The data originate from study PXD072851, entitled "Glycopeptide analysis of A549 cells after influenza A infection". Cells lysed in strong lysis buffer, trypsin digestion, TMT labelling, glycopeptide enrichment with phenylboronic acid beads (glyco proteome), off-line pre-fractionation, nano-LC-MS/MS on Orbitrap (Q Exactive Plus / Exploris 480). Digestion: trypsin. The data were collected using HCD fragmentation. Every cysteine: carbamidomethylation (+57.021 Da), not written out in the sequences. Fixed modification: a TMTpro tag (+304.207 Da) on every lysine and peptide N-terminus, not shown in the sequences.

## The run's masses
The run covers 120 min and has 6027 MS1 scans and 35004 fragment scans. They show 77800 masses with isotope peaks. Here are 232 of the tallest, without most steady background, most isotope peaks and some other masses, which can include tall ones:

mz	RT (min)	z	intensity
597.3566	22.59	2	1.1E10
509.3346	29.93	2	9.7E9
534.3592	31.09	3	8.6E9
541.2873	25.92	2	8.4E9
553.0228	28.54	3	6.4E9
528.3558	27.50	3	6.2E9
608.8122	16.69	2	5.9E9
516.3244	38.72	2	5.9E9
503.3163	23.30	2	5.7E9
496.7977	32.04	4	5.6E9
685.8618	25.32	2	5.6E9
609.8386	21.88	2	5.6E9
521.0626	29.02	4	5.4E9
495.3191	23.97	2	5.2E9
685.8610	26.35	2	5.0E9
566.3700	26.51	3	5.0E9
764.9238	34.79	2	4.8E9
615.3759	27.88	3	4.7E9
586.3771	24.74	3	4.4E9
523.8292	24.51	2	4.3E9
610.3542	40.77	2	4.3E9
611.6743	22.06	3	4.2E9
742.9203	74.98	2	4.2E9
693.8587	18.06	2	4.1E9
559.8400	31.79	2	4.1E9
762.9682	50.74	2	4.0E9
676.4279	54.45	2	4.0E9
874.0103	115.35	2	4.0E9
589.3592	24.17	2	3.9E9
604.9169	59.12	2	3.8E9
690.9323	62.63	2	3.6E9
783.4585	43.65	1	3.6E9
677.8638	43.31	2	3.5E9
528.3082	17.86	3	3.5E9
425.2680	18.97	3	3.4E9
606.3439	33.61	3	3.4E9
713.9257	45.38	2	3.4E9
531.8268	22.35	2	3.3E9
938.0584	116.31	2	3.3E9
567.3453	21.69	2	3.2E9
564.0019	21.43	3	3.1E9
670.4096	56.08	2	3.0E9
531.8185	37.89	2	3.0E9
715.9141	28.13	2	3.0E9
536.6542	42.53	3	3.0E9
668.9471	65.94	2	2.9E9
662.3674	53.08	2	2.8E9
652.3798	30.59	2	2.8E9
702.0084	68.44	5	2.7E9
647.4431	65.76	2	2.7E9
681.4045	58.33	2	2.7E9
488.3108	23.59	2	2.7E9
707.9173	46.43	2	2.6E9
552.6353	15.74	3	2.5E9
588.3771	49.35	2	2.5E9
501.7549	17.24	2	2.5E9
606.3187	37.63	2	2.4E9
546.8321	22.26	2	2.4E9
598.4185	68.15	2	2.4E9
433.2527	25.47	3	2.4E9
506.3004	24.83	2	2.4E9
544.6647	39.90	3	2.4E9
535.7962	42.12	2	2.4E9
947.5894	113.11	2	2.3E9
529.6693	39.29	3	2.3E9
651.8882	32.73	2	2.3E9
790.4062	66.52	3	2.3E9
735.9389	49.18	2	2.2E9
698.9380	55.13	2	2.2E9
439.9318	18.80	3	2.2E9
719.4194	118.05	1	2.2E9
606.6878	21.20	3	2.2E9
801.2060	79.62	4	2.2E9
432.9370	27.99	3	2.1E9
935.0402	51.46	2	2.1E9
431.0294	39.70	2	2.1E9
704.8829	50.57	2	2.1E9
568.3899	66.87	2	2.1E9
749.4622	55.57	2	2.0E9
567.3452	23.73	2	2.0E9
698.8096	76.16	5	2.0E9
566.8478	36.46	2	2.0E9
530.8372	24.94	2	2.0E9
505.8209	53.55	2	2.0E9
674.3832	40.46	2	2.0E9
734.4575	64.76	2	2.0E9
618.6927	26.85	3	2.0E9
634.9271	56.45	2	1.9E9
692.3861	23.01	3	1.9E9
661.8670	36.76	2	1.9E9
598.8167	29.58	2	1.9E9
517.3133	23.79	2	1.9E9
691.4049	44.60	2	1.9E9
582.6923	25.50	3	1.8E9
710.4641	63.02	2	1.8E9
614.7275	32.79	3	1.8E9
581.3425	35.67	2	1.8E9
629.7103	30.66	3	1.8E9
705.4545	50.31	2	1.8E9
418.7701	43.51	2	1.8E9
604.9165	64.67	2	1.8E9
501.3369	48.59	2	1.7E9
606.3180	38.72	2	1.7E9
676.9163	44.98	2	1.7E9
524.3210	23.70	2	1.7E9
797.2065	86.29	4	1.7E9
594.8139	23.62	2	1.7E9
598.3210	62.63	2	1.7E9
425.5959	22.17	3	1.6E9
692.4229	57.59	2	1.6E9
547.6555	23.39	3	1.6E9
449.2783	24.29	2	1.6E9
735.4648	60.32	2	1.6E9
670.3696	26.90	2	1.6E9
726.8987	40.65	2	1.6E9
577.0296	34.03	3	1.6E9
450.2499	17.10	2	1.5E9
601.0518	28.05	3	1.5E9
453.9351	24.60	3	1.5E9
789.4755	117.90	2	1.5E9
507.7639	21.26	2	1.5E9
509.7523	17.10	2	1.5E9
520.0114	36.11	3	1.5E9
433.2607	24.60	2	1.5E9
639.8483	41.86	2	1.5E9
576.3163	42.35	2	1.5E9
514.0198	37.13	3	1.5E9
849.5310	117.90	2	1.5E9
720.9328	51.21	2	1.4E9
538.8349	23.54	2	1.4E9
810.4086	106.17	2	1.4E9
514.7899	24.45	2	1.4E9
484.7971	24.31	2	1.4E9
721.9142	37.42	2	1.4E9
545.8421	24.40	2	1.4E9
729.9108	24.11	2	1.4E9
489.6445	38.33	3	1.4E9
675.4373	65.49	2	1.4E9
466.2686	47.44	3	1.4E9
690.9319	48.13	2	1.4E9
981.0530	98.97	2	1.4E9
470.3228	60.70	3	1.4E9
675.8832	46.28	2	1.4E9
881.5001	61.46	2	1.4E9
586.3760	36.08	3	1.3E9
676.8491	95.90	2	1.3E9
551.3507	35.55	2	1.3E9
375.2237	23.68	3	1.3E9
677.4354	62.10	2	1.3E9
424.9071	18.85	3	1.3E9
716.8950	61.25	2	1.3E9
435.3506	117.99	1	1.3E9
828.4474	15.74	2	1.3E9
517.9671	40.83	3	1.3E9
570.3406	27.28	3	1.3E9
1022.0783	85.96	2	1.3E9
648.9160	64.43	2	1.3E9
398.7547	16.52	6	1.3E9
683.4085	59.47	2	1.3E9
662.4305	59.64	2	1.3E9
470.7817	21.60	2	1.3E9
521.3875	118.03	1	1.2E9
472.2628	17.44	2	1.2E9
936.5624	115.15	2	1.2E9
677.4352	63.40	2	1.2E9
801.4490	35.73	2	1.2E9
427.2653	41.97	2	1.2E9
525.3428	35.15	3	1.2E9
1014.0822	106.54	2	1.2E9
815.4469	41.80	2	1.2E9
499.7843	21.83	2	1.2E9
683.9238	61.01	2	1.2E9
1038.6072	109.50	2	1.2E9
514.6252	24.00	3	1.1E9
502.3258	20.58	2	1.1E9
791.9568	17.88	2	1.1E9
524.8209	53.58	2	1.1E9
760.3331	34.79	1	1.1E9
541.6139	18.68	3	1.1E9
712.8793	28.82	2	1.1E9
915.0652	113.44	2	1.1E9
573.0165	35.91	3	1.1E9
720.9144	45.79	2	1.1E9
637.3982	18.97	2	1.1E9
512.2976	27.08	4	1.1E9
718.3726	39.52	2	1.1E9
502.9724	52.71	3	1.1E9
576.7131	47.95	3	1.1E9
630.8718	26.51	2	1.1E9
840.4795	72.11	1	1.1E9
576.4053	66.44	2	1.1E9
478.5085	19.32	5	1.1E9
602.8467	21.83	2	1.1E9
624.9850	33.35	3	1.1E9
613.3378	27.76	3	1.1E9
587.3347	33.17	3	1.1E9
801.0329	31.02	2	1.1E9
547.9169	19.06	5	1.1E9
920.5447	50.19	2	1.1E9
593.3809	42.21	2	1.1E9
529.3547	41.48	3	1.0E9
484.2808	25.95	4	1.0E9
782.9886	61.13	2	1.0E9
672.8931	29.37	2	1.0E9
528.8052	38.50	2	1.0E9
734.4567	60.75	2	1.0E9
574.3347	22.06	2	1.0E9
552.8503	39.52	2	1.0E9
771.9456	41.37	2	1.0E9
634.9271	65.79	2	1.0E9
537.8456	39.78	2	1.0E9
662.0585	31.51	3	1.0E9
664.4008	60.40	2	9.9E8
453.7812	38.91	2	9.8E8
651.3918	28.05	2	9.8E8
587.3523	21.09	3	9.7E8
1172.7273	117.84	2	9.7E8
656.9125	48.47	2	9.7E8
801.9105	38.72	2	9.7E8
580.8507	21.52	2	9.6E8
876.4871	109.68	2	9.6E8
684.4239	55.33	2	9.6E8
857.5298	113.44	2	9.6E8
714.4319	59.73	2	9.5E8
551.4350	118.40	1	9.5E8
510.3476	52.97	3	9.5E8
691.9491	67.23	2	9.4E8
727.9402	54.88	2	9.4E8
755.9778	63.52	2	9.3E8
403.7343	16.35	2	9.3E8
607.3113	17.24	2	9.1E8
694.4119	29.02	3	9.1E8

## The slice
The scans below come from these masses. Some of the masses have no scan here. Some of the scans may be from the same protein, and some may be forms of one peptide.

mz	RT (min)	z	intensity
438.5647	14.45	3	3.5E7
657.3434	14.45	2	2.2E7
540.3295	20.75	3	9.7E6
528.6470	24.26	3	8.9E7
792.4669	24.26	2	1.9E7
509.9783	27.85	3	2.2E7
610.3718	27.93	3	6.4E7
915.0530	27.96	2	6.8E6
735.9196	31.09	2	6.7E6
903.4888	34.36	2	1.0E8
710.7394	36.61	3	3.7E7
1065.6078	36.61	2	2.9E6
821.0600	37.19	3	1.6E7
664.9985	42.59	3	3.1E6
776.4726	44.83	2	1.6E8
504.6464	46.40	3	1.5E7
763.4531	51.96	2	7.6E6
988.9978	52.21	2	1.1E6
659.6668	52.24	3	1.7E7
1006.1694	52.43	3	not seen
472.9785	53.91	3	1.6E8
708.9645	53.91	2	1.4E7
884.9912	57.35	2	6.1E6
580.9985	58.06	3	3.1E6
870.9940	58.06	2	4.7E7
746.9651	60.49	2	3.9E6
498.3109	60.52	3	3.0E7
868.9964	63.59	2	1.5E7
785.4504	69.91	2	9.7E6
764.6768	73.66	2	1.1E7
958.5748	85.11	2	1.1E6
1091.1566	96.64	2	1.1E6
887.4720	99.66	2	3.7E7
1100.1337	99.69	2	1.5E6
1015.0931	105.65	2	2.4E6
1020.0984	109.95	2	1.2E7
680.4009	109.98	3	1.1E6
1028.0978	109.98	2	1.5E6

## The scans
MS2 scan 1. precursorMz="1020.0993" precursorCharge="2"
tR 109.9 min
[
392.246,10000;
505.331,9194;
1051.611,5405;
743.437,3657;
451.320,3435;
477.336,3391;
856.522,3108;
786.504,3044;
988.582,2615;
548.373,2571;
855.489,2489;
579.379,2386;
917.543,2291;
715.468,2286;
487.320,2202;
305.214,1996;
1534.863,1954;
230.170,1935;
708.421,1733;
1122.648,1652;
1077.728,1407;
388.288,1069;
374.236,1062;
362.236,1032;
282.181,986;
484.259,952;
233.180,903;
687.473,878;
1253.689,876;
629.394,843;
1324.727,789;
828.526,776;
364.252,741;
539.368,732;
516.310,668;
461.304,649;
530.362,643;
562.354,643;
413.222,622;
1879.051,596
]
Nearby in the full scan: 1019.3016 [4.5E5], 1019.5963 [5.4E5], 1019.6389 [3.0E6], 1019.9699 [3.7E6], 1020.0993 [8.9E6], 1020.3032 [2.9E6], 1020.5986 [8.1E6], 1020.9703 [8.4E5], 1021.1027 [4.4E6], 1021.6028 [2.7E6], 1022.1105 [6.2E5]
Putative peptide: SIPLAMAPVFEQK
Match probability: 99%
From: Coatomer subunit gamma-2 (COPG2, Q9UBF2)
What each peak is:
- y1, 451.320
- y2, 579.379
- y3, 708.421
- y4, 855.489
- y6, 1051.611
- y7, 1122.648
- y8, 1253.689
- y9, 1324.727
- y11, 1534.863
- b1, 392.246
- b2, 505.331
- b4, 715.468
- b5, 786.504
- b6, 917.543
- b7, 988.582
- y2-NH3, 562.354
- b2-H2O, 487.320
- a1, 364.252
- a2, 477.336
- a4, 687.473
- internal-PLA, 282.181
- internal-PLAM, 413.222
- internal-PLAMA, 484.259
- whole tag, 305.214

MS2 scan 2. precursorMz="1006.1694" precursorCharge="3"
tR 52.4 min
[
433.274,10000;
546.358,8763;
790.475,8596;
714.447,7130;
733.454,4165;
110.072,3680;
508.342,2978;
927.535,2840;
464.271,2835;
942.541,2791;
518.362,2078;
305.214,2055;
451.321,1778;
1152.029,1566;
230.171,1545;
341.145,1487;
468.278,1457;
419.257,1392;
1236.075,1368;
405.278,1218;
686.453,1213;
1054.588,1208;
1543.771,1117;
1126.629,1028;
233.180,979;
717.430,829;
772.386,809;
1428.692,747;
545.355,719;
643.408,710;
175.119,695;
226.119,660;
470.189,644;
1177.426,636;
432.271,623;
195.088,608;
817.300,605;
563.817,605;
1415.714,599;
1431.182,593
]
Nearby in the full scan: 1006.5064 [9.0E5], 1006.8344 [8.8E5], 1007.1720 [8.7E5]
Putative peptide: QLPAPQDEEW(diox)ASSDAQHGPQGK
Match probability: 85%
From: Protein AHNAK2 (AHNAK2, Q8IVF2)
What each peak is:
- y1, 451.321
- y2, 508.342
- y4, 733.454
- y5, 790.475
- y6, 927.535
- y6²⁺, 464.271
- y8, 1126.629
- y8²⁺, 563.817
- y11, 1415.714
- y18²⁺, 1152.029
- y20²⁺, 1236.075
- b1, 433.274
- b2, 546.358
- b3, 643.408
- b4, 714.447
- b7, 1054.588
- a1, 405.278
- a2, 518.362
- a4, 686.453
- internal-HG, 195.088
- internal-PQ, 226.119
- internal-PQD, 341.145
- internal-PQDE, 470.189
- internal-PQDEEW(diox), 817.300
- immonium H, 110.072
- whole tag, 305.214

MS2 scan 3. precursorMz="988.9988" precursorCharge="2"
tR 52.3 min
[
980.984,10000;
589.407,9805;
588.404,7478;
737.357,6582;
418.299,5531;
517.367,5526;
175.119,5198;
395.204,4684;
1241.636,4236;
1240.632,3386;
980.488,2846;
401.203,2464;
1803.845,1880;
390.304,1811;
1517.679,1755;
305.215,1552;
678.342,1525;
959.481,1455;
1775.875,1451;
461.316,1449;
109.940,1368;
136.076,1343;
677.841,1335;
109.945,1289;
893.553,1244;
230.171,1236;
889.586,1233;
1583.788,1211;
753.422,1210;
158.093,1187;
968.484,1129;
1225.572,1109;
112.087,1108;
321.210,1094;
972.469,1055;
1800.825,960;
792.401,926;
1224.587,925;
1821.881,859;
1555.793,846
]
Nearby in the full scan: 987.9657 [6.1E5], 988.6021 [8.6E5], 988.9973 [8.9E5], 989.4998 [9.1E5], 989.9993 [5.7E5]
Putative peptide: RYEMLQDNVEGYR
Match probability: 99%
From: Nucleoprotein TPR (TPR, P12270)
What each peak is:
- y1, 175.119
- y3, 395.204
- y6, 737.357
- b1, 461.316
- b3, 753.422
- b7, 1240.632
- b8²⁺, 677.841
- y1-NH3, 158.093
- p-NH3²⁺, 980.488
- immonium R-NH3, 112.087
- immonium Y, 136.076
- whole tag, 305.215
- b8²⁺ M+1, 678.342
- b7 M+1, 1241.636

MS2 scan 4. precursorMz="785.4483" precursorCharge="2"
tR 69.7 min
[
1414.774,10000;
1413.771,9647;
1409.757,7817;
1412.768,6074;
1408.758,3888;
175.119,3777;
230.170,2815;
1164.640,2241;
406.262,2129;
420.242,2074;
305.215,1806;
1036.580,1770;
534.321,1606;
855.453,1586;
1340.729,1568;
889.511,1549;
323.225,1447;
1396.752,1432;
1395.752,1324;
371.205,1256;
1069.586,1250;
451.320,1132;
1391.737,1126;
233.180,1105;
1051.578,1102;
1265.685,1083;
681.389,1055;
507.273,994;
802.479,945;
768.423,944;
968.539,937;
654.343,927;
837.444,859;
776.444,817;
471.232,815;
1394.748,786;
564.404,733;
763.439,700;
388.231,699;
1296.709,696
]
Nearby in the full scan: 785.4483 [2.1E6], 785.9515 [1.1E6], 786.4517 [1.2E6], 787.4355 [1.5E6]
Putative peptide: TQFSSLTINVR
Match probability: 99%
From: a variant or close relative of Polymerase basic protein 2 (PB2, A0A6G5ZU24, Influenza A virus)
What each peak is:
- y1, 175.119
- y3, 388.231
- y7, 802.479
- y8, 889.511
- y9, 1036.580
- y10, 1164.640
- b1, 406.262
- b2, 534.321
- b3, 681.389
- b4, 768.423
- b5, 855.453
- b6, 968.539
- b7, 1069.586
- b9, 1296.709
- y3-NH3, 371.205
- b5-H2O, 837.444
- b7-H2O, 1051.578
- p-H2O²⁺, 776.444
- whole tag, 305.215

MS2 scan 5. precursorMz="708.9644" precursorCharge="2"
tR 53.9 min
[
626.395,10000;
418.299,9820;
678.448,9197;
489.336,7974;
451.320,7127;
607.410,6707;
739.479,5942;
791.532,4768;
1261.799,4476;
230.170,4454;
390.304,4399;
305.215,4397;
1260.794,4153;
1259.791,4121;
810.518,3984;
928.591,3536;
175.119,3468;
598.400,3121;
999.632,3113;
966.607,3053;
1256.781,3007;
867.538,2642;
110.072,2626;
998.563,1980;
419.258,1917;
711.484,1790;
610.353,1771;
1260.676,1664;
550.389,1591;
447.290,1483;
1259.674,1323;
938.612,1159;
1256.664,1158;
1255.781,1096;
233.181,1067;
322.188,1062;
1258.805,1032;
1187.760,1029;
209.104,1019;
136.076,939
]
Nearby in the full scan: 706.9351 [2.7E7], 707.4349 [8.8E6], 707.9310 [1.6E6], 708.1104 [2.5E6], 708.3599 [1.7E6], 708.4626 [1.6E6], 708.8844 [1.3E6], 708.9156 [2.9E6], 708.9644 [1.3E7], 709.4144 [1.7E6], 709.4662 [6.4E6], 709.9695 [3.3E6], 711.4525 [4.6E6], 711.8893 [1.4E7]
Putative peptide: IAHLAGVK
Match probability: 99%
From: Nucleoprotein TPR (TPR, P12270)
What each peak is:
- y1, 451.320
- y2, 550.389
- y3, 607.410
- y4, 678.448
- y5, 791.532
- y6, 928.591
- y7, 999.632
- b1, 418.299
- b2, 489.336
- b3, 626.395
- b4, 739.479
- b5, 810.518
- b6, 867.538
- b7, 966.607
- a1, 390.304
- a3, 598.400
- a4, 711.484
- a7, 938.612
- internal-AH, 209.104
- internal-AHL, 322.188
- immonium H, 110.072
- whole tag, 305.215

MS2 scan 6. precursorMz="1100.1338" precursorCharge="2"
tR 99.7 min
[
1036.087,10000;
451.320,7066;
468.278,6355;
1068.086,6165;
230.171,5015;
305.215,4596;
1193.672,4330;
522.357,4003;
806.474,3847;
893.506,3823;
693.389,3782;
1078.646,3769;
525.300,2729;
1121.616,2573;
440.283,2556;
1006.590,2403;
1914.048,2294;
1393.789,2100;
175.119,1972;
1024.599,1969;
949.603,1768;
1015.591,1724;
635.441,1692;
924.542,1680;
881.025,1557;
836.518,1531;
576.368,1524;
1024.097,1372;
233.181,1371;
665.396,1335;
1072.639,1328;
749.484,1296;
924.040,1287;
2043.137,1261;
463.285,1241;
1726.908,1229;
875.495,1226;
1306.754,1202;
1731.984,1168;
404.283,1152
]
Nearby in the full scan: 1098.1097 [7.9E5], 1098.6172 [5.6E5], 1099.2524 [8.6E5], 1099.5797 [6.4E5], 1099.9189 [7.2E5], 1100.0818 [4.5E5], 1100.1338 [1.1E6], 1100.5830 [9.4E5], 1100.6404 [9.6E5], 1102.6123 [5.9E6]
Putative peptide: YGPALSIDELSNLAK
Match probability: 99%
From: Polymerase basic protein 2 (PB2, A0A6G5ZU24, Influenza A virus) (or a close relative)
What each peak is:
- y1, 451.320
- y2, 522.357
- y3, 635.441
- y4, 749.484
- y5, 836.518
- y6, 949.603
- y7, 1078.646
- y8, 1193.672
- y9, 1306.754
- y10, 1393.789
- y14, 1731.984
- b1, 468.278
- b2, 525.300
- b4, 693.389
- b5, 806.474
- b6, 893.506
- b7, 1006.590
- b8, 1121.616
- b6-H2O, 875.495
- a1, 440.283
- a4, 665.396
- whole tag, 305.215

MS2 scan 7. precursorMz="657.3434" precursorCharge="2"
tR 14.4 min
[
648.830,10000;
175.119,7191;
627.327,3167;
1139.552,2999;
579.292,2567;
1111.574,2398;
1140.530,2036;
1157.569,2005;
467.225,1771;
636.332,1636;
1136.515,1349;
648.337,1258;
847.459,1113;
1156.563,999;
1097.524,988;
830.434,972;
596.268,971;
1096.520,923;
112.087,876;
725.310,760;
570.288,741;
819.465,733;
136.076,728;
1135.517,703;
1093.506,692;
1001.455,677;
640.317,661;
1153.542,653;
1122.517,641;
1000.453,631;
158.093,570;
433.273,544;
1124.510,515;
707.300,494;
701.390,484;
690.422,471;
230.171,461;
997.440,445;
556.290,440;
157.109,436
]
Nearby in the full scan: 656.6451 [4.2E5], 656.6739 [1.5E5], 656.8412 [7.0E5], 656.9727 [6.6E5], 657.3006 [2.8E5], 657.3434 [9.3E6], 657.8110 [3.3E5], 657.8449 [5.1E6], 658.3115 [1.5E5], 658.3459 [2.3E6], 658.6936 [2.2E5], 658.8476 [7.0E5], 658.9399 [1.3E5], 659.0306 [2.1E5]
Putative peptide: QREEYER
Match probability: 99%
From: Nucleoprotein TPR (TPR, P12270)
What each peak is:
- y1, 175.119
- y3, 467.225
- y4, 596.268
- y5, 725.310
- b1, 433.273
- b4, 847.459
- b6²⁺, 570.288
- y1-H2O, 157.109
- y1-NH3, 158.093
- y5-H2O, 707.300
- b3-NH3, 701.390
- b4-NH3, 830.434
- a3, 690.422
- a4, 819.465
- p-H2O²⁺, 648.337
- p-NH3²⁺, 648.830
- immonium R-NH3, 112.087
- immonium Y, 136.076

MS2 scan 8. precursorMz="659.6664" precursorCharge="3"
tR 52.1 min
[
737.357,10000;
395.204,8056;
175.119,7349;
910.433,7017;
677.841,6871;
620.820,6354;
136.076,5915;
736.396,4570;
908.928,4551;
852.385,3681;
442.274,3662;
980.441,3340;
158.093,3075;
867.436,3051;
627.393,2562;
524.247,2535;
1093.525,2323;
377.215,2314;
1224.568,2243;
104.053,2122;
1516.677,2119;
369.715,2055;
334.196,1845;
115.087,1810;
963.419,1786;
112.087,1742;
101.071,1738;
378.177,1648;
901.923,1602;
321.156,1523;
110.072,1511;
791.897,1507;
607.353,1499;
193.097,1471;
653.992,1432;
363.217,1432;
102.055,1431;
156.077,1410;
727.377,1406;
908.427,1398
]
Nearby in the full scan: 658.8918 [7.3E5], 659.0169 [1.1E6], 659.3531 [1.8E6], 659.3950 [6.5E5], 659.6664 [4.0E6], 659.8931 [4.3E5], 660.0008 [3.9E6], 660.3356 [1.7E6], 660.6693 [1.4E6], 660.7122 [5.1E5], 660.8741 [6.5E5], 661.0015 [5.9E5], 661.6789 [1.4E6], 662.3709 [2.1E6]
The same neutral mass as scan 3, in a different charge state and at about the same time. Shared peaks include that scan's b8²⁺, y1, y3 and y6.
Putative peptide: RYEMLQDNVEGYR
Match probability: 99%
From: Nucleoprotein TPR (TPR, P12270)
What each peak is:
- y1, 175.119
- y3, 395.204
- y4, 524.247
- y6, 737.357
- y7, 852.385
- y8, 980.441
- y9, 1093.525
- y10, 1224.568
- y12, 1516.677
- b3²⁺, 377.215
- b7²⁺, 620.820
- b8²⁺, 677.841
- b9²⁺, 727.377
- b10²⁺, 791.897
- y1-NH3, 158.093
- y2-NH3, 321.156
- y3-NH3, 378.177
- y8-NH3, 963.419
- b2-NH3, 607.353
- b3-NH3, 736.396
- b4-NH3, 867.436
- p-NH3³⁺, 653.992
- immonium Q, 101.071
- immonium E, 102.055
- immonium M, 104.053
- immonium R-NH3, 112.087
- immonium Y, 136.076

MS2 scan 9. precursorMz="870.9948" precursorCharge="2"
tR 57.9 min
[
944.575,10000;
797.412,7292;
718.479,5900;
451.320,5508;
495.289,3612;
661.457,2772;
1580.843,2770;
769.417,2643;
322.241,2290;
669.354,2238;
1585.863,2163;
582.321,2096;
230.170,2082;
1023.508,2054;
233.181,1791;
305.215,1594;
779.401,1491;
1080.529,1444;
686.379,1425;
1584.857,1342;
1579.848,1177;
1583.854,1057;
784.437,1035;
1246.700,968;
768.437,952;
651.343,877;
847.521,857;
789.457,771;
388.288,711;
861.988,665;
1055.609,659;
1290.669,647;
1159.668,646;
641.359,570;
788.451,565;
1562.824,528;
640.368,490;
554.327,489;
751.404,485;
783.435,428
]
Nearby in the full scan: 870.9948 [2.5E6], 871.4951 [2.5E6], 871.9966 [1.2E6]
Putative peptide: W(kyn)SSQPEGPLK
Match probability: 90%
From: Protein AHNAK2 (AHNAK2, Q8IVF2)
What each peak is:
- y1, 451.320
- y3, 661.457
- y4, 718.479
- y5, 847.521
- y6, 944.575
- y8, 1159.668
- y9, 1246.700
- b1, 495.289
- b2, 582.321
- b3, 669.354
- b4, 797.412
- b6, 1023.508
- b7, 1080.529
- b9, 1290.669
- y7-NH3, 1055.609
- b3-H2O, 651.343
- b4-H2O, 779.401
- a2, 554.327
- a3, 641.359
- a4, 769.417
- p-H2O²⁺, 861.988
- whole tag, 305.215

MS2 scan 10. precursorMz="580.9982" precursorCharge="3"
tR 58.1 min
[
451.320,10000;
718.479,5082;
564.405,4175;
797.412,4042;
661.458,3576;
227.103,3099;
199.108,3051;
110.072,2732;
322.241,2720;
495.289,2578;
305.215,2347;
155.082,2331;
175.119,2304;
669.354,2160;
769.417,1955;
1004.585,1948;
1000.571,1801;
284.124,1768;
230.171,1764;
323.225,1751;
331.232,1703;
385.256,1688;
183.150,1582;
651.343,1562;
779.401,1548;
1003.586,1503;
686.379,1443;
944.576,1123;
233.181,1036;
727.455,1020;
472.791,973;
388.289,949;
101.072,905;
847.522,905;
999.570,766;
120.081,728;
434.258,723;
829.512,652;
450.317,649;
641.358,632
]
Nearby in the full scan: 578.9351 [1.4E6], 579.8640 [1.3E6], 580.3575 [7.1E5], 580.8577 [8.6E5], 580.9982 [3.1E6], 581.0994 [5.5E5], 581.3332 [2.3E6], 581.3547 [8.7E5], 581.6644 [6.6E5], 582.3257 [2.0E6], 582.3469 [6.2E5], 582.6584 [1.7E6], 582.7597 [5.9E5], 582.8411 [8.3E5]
Same neutral mass as scan 9, in a different charge state and at about the same time. The peaks in common include that scan's b1, b3, b4, y1, y3, y4, y5 and y6.
Putative peptide: W(kyn)SSQPEGPLK
Match probability: 90%
From: Protein AHNAK2 (AHNAK2, Q8IVF2)
What each peak is:
- y1, 451.320
- y2, 564.405
- y3, 661.458
- y3²⁺, 331.232
- y4, 718.479
- y5, 847.522
- y6, 944.576
- y6²⁺, 472.791
- b1, 495.289
- b3, 669.354
- b4, 797.412
- y5-H2O, 829.512
- b3-H2O, 651.343
- b4-H2O, 779.401
- a3, 641.358
- a4, 769.417
- internal-GP, 155.082
- internal-PE-CO, 199.108
- internal-PE, 227.103
- internal-PEG, 284.124
- immonium Q, 101.072
- whole tag, 305.215

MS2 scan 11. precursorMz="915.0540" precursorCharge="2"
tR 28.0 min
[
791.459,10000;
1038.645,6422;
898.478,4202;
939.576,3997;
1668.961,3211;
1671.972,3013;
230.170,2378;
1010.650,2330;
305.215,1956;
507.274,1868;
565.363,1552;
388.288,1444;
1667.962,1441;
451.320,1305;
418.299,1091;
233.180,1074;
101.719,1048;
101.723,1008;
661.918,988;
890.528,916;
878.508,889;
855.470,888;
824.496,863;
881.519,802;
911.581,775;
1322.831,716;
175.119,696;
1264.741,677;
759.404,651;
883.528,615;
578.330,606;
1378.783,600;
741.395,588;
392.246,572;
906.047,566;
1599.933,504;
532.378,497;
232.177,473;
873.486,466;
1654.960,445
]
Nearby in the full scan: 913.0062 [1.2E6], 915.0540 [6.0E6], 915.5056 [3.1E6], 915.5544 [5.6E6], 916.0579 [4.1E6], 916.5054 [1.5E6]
Putative peptide: SDKVPENK
Match probability: 99%
From: Coatomer subunit gamma-2 (COPG2, Q9UBF2)
What each peak is:
- y1, 451.320
- y2, 565.363
- y4, 791.459
- y5, 890.528
- y6, 1322.831
- y6²⁺, 661.918
- b1, 392.246
- b2, 507.274
- b3, 939.576
- b4, 1038.645
- b6, 1264.741
- b7, 1378.783
- a3, 911.581
- a4, 1010.650
- p-H2O²⁺, 906.047
- internal-KV, 532.378
- whole tag, 305.215

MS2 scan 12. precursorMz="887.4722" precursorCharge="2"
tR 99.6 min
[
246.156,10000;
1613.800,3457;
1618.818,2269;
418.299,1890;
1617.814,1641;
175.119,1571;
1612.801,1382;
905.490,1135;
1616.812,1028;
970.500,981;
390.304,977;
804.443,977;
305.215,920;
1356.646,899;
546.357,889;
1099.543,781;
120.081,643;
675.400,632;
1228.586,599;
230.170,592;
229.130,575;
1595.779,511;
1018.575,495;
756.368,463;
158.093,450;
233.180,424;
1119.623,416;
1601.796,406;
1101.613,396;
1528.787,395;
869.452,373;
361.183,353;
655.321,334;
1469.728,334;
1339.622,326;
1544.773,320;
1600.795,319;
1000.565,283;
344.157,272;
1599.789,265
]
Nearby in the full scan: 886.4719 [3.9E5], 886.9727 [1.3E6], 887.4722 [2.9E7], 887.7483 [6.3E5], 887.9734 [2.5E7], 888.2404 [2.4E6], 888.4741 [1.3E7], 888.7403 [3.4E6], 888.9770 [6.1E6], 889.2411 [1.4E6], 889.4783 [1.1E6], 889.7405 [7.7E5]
Putative peptide: LQEETITFFDAR
Match probability: 99%
From: Protein AHNAK2 (AHNAK2, Q8IVF2)
What each peak is:
- y1, 175.119
- y2, 246.156
- y3, 361.183
- y5, 655.321
- y6, 756.368
- y7, 869.452
- y8, 970.500
- y9, 1099.543
- y10, 1228.586
- y11, 1356.646
- b1, 418.299
- b2, 546.357
- b3, 675.400
- b4, 804.443
- b5, 905.490
- b6, 1018.575
- b7, 1119.623
- b10, 1528.787
- y1-NH3, 158.093
- y2-NH3, 229.130
- y3-NH3, 344.157
- y11-NH3, 1339.622
- b6-H2O, 1000.565
- b7-H2O, 1101.613
- a1, 390.304
- immonium F, 120.081
- whole tag, 305.215

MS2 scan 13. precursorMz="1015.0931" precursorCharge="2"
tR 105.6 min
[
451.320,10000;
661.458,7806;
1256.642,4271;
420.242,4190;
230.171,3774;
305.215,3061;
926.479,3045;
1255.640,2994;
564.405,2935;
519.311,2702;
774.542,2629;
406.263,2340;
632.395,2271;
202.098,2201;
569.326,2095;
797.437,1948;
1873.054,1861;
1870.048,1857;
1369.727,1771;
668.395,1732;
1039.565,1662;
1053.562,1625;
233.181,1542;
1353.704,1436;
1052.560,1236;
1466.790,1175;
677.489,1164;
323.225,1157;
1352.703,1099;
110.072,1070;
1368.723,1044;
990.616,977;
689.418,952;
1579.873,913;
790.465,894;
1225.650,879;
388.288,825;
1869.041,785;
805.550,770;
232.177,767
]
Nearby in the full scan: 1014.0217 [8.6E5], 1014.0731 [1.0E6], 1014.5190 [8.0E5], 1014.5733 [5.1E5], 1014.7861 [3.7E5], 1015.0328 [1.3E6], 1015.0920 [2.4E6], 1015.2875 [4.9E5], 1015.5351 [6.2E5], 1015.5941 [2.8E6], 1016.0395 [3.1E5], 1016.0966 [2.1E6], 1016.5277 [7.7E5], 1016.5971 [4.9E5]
Putative peptide: DVLGTFDTAQIIK
Match probability: 50%
Could also be: DVIGTFDTAQIIK [50%]
These differ only by I and L, which have the same mass.
From: Polymerase basic protein 2 (PB2, A0A6G5ZU24, Influenza A virus)
What each peak is (best match):
- y1, 451.320
- y2, 564.405
- y3, 677.489
- y4, 805.550
- b1, 420.242
- b2, 519.311
- b3, 632.395
- b4, 689.418
- b5, 790.465
- b7, 1052.560
- b10, 1352.703
- whole tag, 305.215
- b7 M+1, 1053.562
- b10 M+1, 1353.704

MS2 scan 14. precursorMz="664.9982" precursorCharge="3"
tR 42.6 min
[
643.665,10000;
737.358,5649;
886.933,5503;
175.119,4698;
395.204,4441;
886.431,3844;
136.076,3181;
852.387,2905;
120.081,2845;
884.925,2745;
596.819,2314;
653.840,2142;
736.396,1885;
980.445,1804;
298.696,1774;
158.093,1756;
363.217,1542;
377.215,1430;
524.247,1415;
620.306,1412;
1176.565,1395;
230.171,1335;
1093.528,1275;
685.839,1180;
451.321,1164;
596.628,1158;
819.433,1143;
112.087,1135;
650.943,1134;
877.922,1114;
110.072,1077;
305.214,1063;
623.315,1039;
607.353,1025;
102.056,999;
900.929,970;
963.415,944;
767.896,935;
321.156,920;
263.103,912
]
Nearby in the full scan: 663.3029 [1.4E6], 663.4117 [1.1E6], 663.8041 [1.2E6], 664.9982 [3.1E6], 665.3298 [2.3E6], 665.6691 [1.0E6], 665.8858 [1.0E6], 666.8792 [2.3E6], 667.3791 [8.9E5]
Against scan 3, this peptide measures about 15.99 Da heavier. The peaks in common include that scan's y1, y3 and y6. Moved by the same mass, divided by the ion's charge: that scan's b8²⁺ to 685.839.
Putative peptide: RYEM(ox)LQDNVEGYR
Match probability: 99%
From: Nucleoprotein TPR (TPR, P12270)
What each peak is:
- y1, 175.119
- y3, 395.204
- y4, 524.247
- y5, 623.315
- y6, 737.358
- y7, 852.387
- y8, 980.445
- y9, 1093.528
- b3²⁺, 377.215
- b8²⁺, 685.839
- y1-NH3, 158.093
- y2-NH3, 321.156
- y8-NH3, 963.415
- y10-CH4SO, 1176.565
- b2-NH3, 607.353
- b3-NH3, 736.396
- b7-NH3²⁺, 620.306
- b12-H2O²⁺, 900.929
- p-CH4SO³⁺, 643.665
- immonium E, 102.056
- immonium R-NH3, 112.087
- immonium Y, 136.076
- whole tag, 305.214

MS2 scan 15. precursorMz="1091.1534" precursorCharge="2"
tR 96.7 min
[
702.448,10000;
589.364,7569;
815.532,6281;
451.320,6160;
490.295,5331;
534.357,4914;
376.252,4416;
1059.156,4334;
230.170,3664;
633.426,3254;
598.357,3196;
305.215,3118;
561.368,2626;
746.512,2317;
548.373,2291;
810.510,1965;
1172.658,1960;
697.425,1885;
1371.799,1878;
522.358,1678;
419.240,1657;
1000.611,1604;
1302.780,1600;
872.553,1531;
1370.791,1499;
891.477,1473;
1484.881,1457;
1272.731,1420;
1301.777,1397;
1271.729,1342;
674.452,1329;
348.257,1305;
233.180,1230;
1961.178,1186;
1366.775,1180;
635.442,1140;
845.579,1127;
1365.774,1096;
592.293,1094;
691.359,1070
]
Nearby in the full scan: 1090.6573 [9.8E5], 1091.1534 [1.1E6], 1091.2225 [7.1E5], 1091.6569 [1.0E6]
Putative peptide: ANVLIGQGDVVLVM(ox)K selected as M+1
Match probability: 99%
From: Polymerase basic protein 2 (PB2, A0A6G5ZU24, Influenza A virus)
What each peak is:
- y1, 451.320
- y2, 598.357
- y3, 697.425
- y4, 810.510
- y10, 1365.774
- b1, 376.252
- b2, 490.295
- b3, 589.364
- b4, 702.448
- b5, 815.532
- b6, 872.553
- b7, 1000.611
- b9, 1172.658
- b10, 1271.729
- b11, 1370.791
- y2-CH4SO, 534.357
- y3-CH4SO, 633.426
- y4-CH4SO, 746.512
- y5-CH4SO, 845.579
- y10-CH4SO, 1301.777
- a1, 348.257
- a3, 561.368
- a4, 674.452
- whole tag, 305.215
- b10 M+1, 1272.731
- y10-CH4SO M+1, 1302.780
- y10 M+1, 1366.775
- b11 M+1, 1371.799

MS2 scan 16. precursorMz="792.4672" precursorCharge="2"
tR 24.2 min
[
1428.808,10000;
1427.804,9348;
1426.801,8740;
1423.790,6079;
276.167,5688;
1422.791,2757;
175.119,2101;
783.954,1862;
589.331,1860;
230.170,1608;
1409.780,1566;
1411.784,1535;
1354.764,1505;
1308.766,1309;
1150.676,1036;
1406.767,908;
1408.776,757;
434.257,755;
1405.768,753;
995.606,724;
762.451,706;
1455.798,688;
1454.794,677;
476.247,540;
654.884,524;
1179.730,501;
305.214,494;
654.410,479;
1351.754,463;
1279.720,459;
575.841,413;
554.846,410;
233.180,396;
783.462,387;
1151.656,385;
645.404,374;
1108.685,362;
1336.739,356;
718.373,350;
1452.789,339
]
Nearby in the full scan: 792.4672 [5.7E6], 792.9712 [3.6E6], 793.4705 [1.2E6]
Putative peptide: EKEIAETR
Match probability: 99%
From: Nucleoprotein TPR (TPR, P12270)
What each peak is:
- y1, 175.119
- y2, 276.167
- y4, 476.247
- y5, 589.331
- y6, 718.373
- y7, 1150.676
- y7²⁺, 575.841
- b1, 434.257
- b3, 995.606
- b4, 1108.685
- b4²⁺, 554.846
- b5, 1179.730
- b6, 1308.766
- b6²⁺, 654.884
- p-H2O²⁺, 783.462
- p-NH3²⁺, 783.954
- whole tag, 305.214

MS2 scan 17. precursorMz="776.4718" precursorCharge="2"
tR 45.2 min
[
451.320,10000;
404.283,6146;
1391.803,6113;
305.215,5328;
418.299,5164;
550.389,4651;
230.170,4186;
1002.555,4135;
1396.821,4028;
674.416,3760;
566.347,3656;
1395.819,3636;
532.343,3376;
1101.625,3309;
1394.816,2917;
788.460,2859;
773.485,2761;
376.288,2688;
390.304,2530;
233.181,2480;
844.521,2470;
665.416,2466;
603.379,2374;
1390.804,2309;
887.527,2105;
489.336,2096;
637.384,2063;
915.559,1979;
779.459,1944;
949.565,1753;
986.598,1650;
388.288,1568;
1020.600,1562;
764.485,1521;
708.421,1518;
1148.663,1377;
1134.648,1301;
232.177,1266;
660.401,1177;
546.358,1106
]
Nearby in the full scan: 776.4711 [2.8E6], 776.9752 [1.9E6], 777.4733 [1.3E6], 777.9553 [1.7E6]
Putative peptide: VQAGQVDVK
Match probability: 99%
From: Protein AHNAK2 (AHNAK2, Q8IVF2)
What each peak is:
- y1, 451.320
- y2, 550.389
- y3, 665.416
- y4, 764.485
- y6, 949.565
- y7, 1020.600
- y8, 1148.663
- b1, 404.283
- b2, 532.343
- b3, 603.379
- b4, 660.401
- b5, 788.460
- b6, 887.527
- b7, 1002.555
- b8, 1101.625
- a1, 376.288
- whole tag, 305.215

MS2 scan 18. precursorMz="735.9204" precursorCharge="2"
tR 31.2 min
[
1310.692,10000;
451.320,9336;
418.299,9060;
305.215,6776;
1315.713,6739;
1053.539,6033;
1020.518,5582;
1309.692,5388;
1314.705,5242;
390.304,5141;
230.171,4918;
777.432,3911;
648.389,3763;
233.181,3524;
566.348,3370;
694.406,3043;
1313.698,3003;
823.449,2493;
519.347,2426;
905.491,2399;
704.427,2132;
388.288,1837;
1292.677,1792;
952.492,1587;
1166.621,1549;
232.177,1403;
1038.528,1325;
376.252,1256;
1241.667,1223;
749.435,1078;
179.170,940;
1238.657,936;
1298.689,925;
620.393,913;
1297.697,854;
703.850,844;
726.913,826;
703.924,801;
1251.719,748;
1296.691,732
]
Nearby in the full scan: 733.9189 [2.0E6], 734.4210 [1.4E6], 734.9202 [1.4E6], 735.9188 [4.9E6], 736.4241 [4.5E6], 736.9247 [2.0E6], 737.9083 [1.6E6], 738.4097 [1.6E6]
Putative peptide: ITEEQDK
Match probability: 99%
From: Protein AHNAK2 (AHNAK2, Q8IVF2)
What each peak is:
- y1, 451.320
- y2, 566.348
- y3, 694.406
- y4, 823.449
- y5, 952.492
- y6, 1053.539
- b1, 418.299
- b2, 519.347
- b3, 648.389
- b4, 777.432
- b5, 905.491
- b6, 1020.518
- a1, 390.304
- a3, 620.393
- a4, 749.435
- p-H2O²⁺, 726.913
- whole tag, 305.215

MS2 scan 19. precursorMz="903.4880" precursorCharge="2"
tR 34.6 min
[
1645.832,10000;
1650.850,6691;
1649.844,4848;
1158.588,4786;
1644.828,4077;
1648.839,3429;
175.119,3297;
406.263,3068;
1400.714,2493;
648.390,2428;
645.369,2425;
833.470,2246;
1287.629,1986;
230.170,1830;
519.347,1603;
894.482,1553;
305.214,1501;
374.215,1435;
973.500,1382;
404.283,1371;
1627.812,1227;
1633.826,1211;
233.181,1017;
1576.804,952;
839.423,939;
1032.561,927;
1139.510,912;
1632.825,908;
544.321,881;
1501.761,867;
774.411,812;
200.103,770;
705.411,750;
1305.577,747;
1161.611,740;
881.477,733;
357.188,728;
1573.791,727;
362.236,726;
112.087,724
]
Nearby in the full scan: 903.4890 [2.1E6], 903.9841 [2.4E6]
Putative peptide: TLEGQAQETAVAQR
Match probability: 99%
From: Protein AHNAK2 (AHNAK2, Q8IVF2)
What each peak is:
- y1, 175.119
- y3, 374.215
- y5, 544.321
- y6, 645.369
- y7, 774.411
- y9, 973.500
- y11, 1158.588
- y12, 1287.629
- y13, 1400.714
- b1, 406.263
- b2, 519.347
- b3, 648.390
- b4, 705.411
- b5, 833.470
- b7, 1032.561
- b8, 1161.611
- y3-NH3, 357.188
- p-H2O²⁺, 894.482
- internal-QA, 200.103
- immonium R-NH3, 112.087
- whole tag, 305.214

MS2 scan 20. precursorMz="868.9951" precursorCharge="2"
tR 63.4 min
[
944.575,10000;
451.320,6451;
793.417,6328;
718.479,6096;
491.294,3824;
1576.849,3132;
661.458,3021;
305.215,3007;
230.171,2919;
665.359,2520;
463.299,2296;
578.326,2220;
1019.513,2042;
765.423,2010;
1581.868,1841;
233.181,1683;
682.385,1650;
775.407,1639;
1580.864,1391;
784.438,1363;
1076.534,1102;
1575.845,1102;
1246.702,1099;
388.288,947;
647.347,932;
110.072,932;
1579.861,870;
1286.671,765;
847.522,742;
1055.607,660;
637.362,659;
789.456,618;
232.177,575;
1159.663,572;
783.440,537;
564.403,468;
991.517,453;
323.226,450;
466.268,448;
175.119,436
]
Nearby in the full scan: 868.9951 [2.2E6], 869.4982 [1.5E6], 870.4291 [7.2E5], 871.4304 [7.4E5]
Relative to scan 10, this peptide measures about 4.00 Da lighter. Recurring here: that scan's y1, y2, y3, y4, y5 and y6. Moved by the same mass: scan 10's b1 to 491.294, b3 to 665.359, b4 to 793.417.
Putative peptide: WSSQPEGPLK
Match probability: 99%
From: Protein AHNAK2 (AHNAK2, Q8IVF2)
What each peak is:
- y1, 451.320
- y2, 564.403
- y3, 661.458
- y4, 718.479
- y5, 847.522
- y6, 944.575
- y8, 1159.663
- y9, 1246.702
- b1, 491.294
- b2, 578.326
- b3, 665.359
- b4, 793.417
- b6, 1019.513
- b7, 1076.534
- b9, 1286.671
- y7-NH3, 1055.607
- b3-H2O, 647.347
- b4-H2O, 775.407
- a1, 463.299
- a3, 637.362
- a4, 765.423
- a6, 991.517
- whole tag, 305.215

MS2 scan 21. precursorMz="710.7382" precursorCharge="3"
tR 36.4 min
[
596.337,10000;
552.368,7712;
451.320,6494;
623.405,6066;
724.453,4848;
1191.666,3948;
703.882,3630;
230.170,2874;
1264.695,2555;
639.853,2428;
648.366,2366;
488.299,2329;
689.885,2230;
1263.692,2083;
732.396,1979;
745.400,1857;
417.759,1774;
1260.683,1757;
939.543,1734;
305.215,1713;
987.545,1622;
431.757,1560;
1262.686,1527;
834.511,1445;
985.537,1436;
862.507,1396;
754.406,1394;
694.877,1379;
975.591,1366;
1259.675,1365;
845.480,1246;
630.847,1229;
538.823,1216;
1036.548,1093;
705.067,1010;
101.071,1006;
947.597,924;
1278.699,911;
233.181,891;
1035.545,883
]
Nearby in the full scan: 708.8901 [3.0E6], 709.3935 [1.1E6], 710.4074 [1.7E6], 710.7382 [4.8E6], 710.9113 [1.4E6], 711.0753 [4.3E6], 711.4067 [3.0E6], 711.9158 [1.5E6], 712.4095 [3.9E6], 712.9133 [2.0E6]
Putative peptide: RNSSILTDSQTATK
Match probability: 99%
From: Polymerase basic protein 2 (PB2, A0A6G5ZU24, Influenza A virus)
What each peak is:
- y1, 451.320
- y2, 552.368
- y3, 623.405
- y4, 724.453
- y6, 939.543
- b5, 862.507
- b5²⁺, 431.757
- b6, 975.591
- b6²⁺, 488.299
- b7²⁺, 538.823
- b8, 1191.666
- b8²⁺, 596.337
- b9, 1278.699
- b9²⁺, 639.853
- b10²⁺, 703.882
- b11²⁺, 754.406
- b4-NH3, 732.396
- b5-NH3, 845.480
- b9-H2O, 1260.683
- b9-H2O²⁺, 630.847
- b10-H2O²⁺, 694.877
- b11-H2O²⁺, 745.400
- a5, 834.511
- a6, 947.597
- p-NH3³⁺, 705.067
- immonium Q, 101.071
- whole tag, 305.215

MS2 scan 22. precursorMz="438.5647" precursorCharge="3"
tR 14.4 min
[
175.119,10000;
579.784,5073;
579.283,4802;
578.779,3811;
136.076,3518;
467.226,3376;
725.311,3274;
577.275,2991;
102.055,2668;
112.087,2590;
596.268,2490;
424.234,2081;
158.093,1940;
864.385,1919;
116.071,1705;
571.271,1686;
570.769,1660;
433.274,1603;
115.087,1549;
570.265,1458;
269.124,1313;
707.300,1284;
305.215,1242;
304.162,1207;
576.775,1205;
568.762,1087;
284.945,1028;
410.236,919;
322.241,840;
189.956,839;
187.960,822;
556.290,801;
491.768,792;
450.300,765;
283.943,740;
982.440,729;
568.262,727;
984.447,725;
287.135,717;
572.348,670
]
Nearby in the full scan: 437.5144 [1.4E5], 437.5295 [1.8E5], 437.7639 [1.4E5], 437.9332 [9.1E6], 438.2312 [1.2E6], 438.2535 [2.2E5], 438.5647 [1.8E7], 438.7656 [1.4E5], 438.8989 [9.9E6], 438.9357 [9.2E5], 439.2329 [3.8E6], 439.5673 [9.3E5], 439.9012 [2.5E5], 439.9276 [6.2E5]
Same neutral mass as scan 7, in a different charge state and at about the same time. Shared peaks include that scan's b1, y1, y3, y4 and y5.
Putative peptide: QREEYER
Match probability: 99%
From: Nucleoprotein TPR (TPR, P12270)
What each peak is:
- y1, 175.119
- y2, 304.162
- y3, 467.226
- y4, 596.268
- y5, 725.311
- b1, 433.274
- b4²⁺, 424.234
- y1-NH3, 158.093
- y2-NH3, 287.135
- y5-H2O, 707.300
- y6-NH3, 864.385
- b2-NH3, 572.348
- immonium E, 102.055
- immonium R-NH3, 112.087
- immonium Y, 136.076
- whole tag, 305.215

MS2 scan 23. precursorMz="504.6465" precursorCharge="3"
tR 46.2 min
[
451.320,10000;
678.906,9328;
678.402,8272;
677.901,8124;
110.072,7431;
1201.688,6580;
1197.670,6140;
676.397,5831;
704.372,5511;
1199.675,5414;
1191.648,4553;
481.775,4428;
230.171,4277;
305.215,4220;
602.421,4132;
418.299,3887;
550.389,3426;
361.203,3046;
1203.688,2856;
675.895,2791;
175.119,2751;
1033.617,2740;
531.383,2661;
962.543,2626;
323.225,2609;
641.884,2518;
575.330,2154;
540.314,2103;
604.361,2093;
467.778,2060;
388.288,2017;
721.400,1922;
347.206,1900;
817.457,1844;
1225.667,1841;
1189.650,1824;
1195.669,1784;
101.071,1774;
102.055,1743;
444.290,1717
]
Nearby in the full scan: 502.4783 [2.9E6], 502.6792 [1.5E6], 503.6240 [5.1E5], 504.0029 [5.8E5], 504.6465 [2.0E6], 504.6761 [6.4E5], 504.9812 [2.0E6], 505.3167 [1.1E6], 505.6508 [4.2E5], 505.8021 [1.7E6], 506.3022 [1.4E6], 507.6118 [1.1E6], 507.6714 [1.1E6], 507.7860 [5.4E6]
Putative peptide: RMEIQVK
Match probability: 95%
From: Nucleoprotein TPR (TPR, P12270)
What each peak is:
- y1, 451.320
- y2, 550.389
- b3, 721.400
- b3²⁺, 361.203
- b5, 962.543
- b5²⁺, 481.775
- b2-NH3, 575.330
- b3-NH3, 704.372
- b4-NH3, 817.457
- immonium Q, 101.071
- immonium E, 102.055
- whole tag, 305.215

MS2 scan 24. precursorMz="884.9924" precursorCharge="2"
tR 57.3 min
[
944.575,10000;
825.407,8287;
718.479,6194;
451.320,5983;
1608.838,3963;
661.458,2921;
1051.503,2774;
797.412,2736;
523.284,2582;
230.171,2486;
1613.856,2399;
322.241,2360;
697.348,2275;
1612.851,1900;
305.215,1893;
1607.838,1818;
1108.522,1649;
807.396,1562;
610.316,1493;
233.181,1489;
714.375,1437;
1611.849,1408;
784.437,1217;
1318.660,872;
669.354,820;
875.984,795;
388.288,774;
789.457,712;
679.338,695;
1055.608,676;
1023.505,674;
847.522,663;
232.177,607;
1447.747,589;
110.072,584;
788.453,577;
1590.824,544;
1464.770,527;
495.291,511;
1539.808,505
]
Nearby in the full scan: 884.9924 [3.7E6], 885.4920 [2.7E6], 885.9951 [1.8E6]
Against scan 20, the neutral mass is about 31.99 Da heavier. Shared peaks include that scan's y1, y3, y4, y5 and y6. Moved by the same mass: that scan's b1 to 523.284, b2 to 610.316, b3 to 697.348, b4 to 825.407, b6 to 1051.503.
Putative peptide: W(diox)SSQPEGPLK
Match probability: 90%
From: Protein AHNAK2 (AHNAK2, Q8IVF2)
What each peak is:
- y1, 451.320
- y3, 661.458
- y4, 718.479
- y5, 847.522
- y6, 944.575
- b1, 523.284
- b2, 610.316
- b3, 697.348
- b4, 825.407
- b6, 1051.503
- b7, 1108.522
- b9, 1318.660
- y7-NH3, 1055.608
- b3-H2O, 679.338
- b4-H2O, 807.396
- a1, 495.291
- a3, 669.354
- a4, 797.412
- a6, 1023.505
- p-H2O²⁺, 875.984
- whole tag, 305.215

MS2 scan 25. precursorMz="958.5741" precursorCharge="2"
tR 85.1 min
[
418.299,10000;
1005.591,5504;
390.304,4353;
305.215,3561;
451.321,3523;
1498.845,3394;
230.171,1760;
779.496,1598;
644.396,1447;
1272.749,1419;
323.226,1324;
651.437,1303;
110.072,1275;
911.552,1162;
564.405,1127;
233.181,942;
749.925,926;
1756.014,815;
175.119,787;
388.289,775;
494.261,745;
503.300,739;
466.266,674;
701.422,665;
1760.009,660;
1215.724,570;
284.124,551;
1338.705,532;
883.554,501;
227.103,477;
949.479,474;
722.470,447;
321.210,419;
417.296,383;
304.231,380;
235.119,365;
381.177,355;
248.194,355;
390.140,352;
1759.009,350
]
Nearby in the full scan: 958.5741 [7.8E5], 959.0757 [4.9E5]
Putative peptide: LPEGPLPEGASLK
Match probability: 99%
From: Protein AHNAK2 (AHNAK2, Q8IVF2)
What each peak is:
- y1, 451.321
- y2, 564.405
- y3, 651.437
- y4, 722.470
- y5, 779.496
- y7, 1005.591
- y7²⁺, 503.300
- y9, 1215.724
- y10, 1272.749
- y12, 1498.845
- y12²⁺, 749.925
- b1, 418.299
- b3, 644.396
- b4, 701.422
- b6, 911.552
- a1, 390.304
- a6, 883.554
- internal-PE, 227.103
- internal-PEG, 284.124
- internal-PEGP, 381.177
- internal-PEGPL, 494.261
- whole tag, 305.215

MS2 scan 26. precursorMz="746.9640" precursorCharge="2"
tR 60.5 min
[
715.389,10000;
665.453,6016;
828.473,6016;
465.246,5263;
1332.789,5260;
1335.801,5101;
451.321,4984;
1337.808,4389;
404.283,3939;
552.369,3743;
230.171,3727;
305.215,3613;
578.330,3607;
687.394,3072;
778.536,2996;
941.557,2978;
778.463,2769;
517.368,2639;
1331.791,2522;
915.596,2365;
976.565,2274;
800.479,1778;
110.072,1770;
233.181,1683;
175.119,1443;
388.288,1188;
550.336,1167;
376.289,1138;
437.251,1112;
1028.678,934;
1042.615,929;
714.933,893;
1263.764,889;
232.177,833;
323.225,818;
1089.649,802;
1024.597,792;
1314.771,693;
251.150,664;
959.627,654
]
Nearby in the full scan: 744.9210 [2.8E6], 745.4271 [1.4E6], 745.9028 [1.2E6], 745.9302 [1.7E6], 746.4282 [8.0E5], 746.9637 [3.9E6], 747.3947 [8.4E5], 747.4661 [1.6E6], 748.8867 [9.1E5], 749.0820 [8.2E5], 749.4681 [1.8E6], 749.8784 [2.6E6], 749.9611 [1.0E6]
Putative peptide: CLHILTK
Match probability: 99%
From: Coatomer subunit gamma-2 (COPG2, Q9UBF2)
What each peak is:
- y1, 451.321
- y2, 552.369
- y3, 665.453
- y4, 778.536
- y5, 915.596
- y6, 1028.678
- b1, 465.246
- b2, 578.330
- b3, 715.389
- b4, 828.473
- b5, 941.557
- b6, 1042.615
- b6-H2O, 1024.597
- a1, 437.251
- a2, 550.336
- a3, 687.394
- a4, 800.479
- internal-LH, 251.150
- immonium H, 110.072
- whole tag, 305.215

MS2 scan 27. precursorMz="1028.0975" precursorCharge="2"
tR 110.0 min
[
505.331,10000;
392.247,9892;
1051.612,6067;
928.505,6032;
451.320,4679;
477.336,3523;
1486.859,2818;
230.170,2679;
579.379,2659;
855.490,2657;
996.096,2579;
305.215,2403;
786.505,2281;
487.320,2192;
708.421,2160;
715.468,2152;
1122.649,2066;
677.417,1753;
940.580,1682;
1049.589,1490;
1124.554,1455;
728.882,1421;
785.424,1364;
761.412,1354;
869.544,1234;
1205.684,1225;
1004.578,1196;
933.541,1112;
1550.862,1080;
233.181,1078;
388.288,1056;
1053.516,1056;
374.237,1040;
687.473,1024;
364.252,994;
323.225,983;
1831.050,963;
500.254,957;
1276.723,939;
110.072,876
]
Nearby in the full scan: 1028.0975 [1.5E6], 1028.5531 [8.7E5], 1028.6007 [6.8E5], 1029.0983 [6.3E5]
Against scan 1, the neutral mass is about 16.00 Da heavier. Recurring here: scan 1's b4, b5, y1, y2, y3, y4, y6 and y7. Moved by the same mass: scan 1's b6 to 933.541, b7 to 1004.578, y11 to 1550.862.
Putative peptide: SIPLAM(ox)APVFEQK
Match probability: 99%
From: Coatomer subunit gamma-2 (COPG2, Q9UBF2)
What each peak is:
- y1, 451.320
- y2, 579.379
- y3, 708.421
- y4, 855.490
- y6, 1051.612
- y7, 1122.649
- y11, 1550.862
- b1, 392.247
- b2, 505.331
- b4, 715.468
- b5, 786.505
- b6, 933.541
- b7, 1004.578
- y8-CH4SO, 1205.684
- y9-CH4SO, 1276.723
- y11-CH4SO, 1486.859
- b2-H2O, 487.320
- b6-CH4SO, 869.544
- b7-CH4SO, 940.580
- a1, 364.252
- a2, 477.336
- a4, 687.473
- p-CH4SO²⁺, 996.096
- internal-PLAM(ox)A, 500.254
- whole tag, 305.215

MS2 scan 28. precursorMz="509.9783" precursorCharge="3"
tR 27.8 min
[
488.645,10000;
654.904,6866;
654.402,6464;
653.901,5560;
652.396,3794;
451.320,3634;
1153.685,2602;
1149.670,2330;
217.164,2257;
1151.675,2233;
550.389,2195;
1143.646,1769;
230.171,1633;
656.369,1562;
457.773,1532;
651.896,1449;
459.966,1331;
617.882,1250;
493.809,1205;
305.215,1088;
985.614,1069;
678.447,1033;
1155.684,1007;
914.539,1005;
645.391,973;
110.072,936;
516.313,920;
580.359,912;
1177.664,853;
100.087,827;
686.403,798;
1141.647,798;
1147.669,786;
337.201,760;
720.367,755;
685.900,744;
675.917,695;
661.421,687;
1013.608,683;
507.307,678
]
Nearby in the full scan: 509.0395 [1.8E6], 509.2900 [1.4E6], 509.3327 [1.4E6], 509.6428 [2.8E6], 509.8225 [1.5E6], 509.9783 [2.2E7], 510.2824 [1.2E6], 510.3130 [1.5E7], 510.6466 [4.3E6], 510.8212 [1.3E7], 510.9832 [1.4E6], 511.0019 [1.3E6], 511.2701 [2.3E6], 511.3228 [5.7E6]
Putative peptide: RM(ox)EIQVK
Match probability: 90%
From: Nucleoprotein TPR (TPR, P12270)
What each peak is:
- y1, 451.320
- y2, 550.389
- y3, 678.447
- y3-NH3, 661.421
- b3-NH3, 720.367
- b5-CH4SO, 914.539
- b6-CH4SO, 1013.608
- a2, 580.359
- p-CH4SO³⁺, 488.645
- whole tag, 305.215

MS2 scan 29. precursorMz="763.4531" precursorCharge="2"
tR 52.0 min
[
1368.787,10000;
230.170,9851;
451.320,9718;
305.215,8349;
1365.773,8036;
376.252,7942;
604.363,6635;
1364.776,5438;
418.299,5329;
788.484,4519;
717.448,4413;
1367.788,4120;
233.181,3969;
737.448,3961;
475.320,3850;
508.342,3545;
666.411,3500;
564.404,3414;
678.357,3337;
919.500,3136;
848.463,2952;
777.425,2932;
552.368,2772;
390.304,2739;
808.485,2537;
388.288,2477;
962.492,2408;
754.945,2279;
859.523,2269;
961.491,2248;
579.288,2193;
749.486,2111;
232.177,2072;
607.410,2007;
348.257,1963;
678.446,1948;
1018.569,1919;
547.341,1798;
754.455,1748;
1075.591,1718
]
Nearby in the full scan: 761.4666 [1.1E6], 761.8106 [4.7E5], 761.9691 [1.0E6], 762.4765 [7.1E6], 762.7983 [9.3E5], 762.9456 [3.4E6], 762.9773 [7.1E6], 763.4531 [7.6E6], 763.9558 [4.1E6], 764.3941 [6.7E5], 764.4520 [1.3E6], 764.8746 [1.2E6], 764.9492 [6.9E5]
Putative peptide: NCVVAAVGK
Match probability: 99%
From: WD repeat-containing protein 41 (WDR41, Q9HAD4)
What each peak is:
- y1, 451.320
- y2, 508.342
- y3, 607.410
- y4, 678.446
- y5, 749.486
- b2, 579.288
- b3, 678.357
- b4, 777.425
- b5, 848.463
- b6, 919.500
- b7, 1018.569
- b8, 1075.591
- p-H2O²⁺, 754.455
- p-NH3²⁺, 754.945
- whole tag, 305.215
Looks chimeric with: AVELAANTK/2 at m/z 762.97, with b2 475.320, y2 552.368, b3 604.363, y3 666.411, b4 717.448, y4 737.448, b5 788.484, y5 808.485, b6 859.523

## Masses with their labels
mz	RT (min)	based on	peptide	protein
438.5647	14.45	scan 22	QREEYER	TPR
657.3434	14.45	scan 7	QREEYER	TPR
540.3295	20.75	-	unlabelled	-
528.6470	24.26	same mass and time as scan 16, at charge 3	EKEIAETR	TPR
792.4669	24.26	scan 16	EKEIAETR	TPR
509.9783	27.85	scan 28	RM(ox)EIQVK	TPR
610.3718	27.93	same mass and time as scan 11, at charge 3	SDKVPENK	COPG2
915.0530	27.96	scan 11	SDKVPENK	COPG2
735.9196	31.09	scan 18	ITEEQDK	AHNAK2
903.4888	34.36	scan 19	TLEGQAQETAVAQR	AHNAK2
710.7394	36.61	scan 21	RNSSILTDSQTATK	PB2
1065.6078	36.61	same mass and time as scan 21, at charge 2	RNSSILTDSQTATK	PB2
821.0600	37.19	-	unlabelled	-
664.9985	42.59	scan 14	RYEM(ox)LQDNVEGYR	TPR
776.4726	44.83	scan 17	VQAGQVDVK	AHNAK2
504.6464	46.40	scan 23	RMEIQVK	TPR
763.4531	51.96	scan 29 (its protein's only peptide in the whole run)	NCVVAAVGK	WDR41 (rests on one peptide)
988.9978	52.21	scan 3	RYEMLQDNVEGYR	TPR
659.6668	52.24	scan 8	RYEMLQDNVEGYR	TPR
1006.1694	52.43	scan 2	QLPAPQDEEW(diox)ASSDAQHGPQGK	AHNAK2
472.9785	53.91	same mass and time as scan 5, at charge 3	IAHLAGVK	TPR
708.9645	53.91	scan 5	IAHLAGVK	TPR
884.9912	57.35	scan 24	W(diox)SSQPEGPLK	AHNAK2
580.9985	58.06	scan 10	W(kyn)SSQPEGPLK	AHNAK2
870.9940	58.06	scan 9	W(kyn)SSQPEGPLK	AHNAK2
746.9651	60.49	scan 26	CLHILTK	COPG2
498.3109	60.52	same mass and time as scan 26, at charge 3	CLHILTK	COPG2
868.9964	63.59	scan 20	WSSQPEGPLK	AHNAK2
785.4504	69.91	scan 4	TQFSSLTINVR	a variant or close relative of PB2
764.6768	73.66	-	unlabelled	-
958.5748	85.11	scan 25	LPEGPLPEGASLK	AHNAK2
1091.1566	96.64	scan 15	ANVLIGQGDVVLVM(ox)K selected as M+1	PB2
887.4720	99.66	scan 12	LQEETITFFDAR	AHNAK2
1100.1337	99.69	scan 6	YGPALSIDELSNLAK	PB2 (or a close relative)
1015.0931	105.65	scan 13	DVLGTFDTAQIIK (I or L uncertain)	PB2
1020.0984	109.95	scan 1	SIPLAMAPVFEQK	COPG2
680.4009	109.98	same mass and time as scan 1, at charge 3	SIPLAMAPVFEQK	COPG2
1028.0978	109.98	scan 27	SIPLAM(ox)APVFEQK	COPG2

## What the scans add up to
- Scans 1, 11, 26 and 27: 3 peptides of Coatomer subunit gamma-2 (COPG2, Q9UBF2). These scans cover residues 44-50, 578-590 and 813-820 of its 871 residues.
- Scans 2, 9, 10, 12, 17, 18, 19, 20, 24 and 25: 7 peptides of Protein AHNAK2 (AHNAK2, Q8IVF2). These scans cover residues 193-214, 423-436, 565-571, 743-755, 892-900, 5347-5356 and 5726-5737 of its 5795 residues.
- Scans 3, 5, 7, 8, 14, 16, 22, 23 and 28: 5 peptides of Nucleoprotein TPR (TPR, P12270). These scans cover residues 440-446, 488-494, 724-736, 1206-1213 and 1564-1571 of its 2363 residues.
- Scans 4, 6, 13, 15 and 21: 5 peptides of Polymerase basic protein 2 (PB2, A0A6G5ZU24, Influenza A virus) or of its close relatives.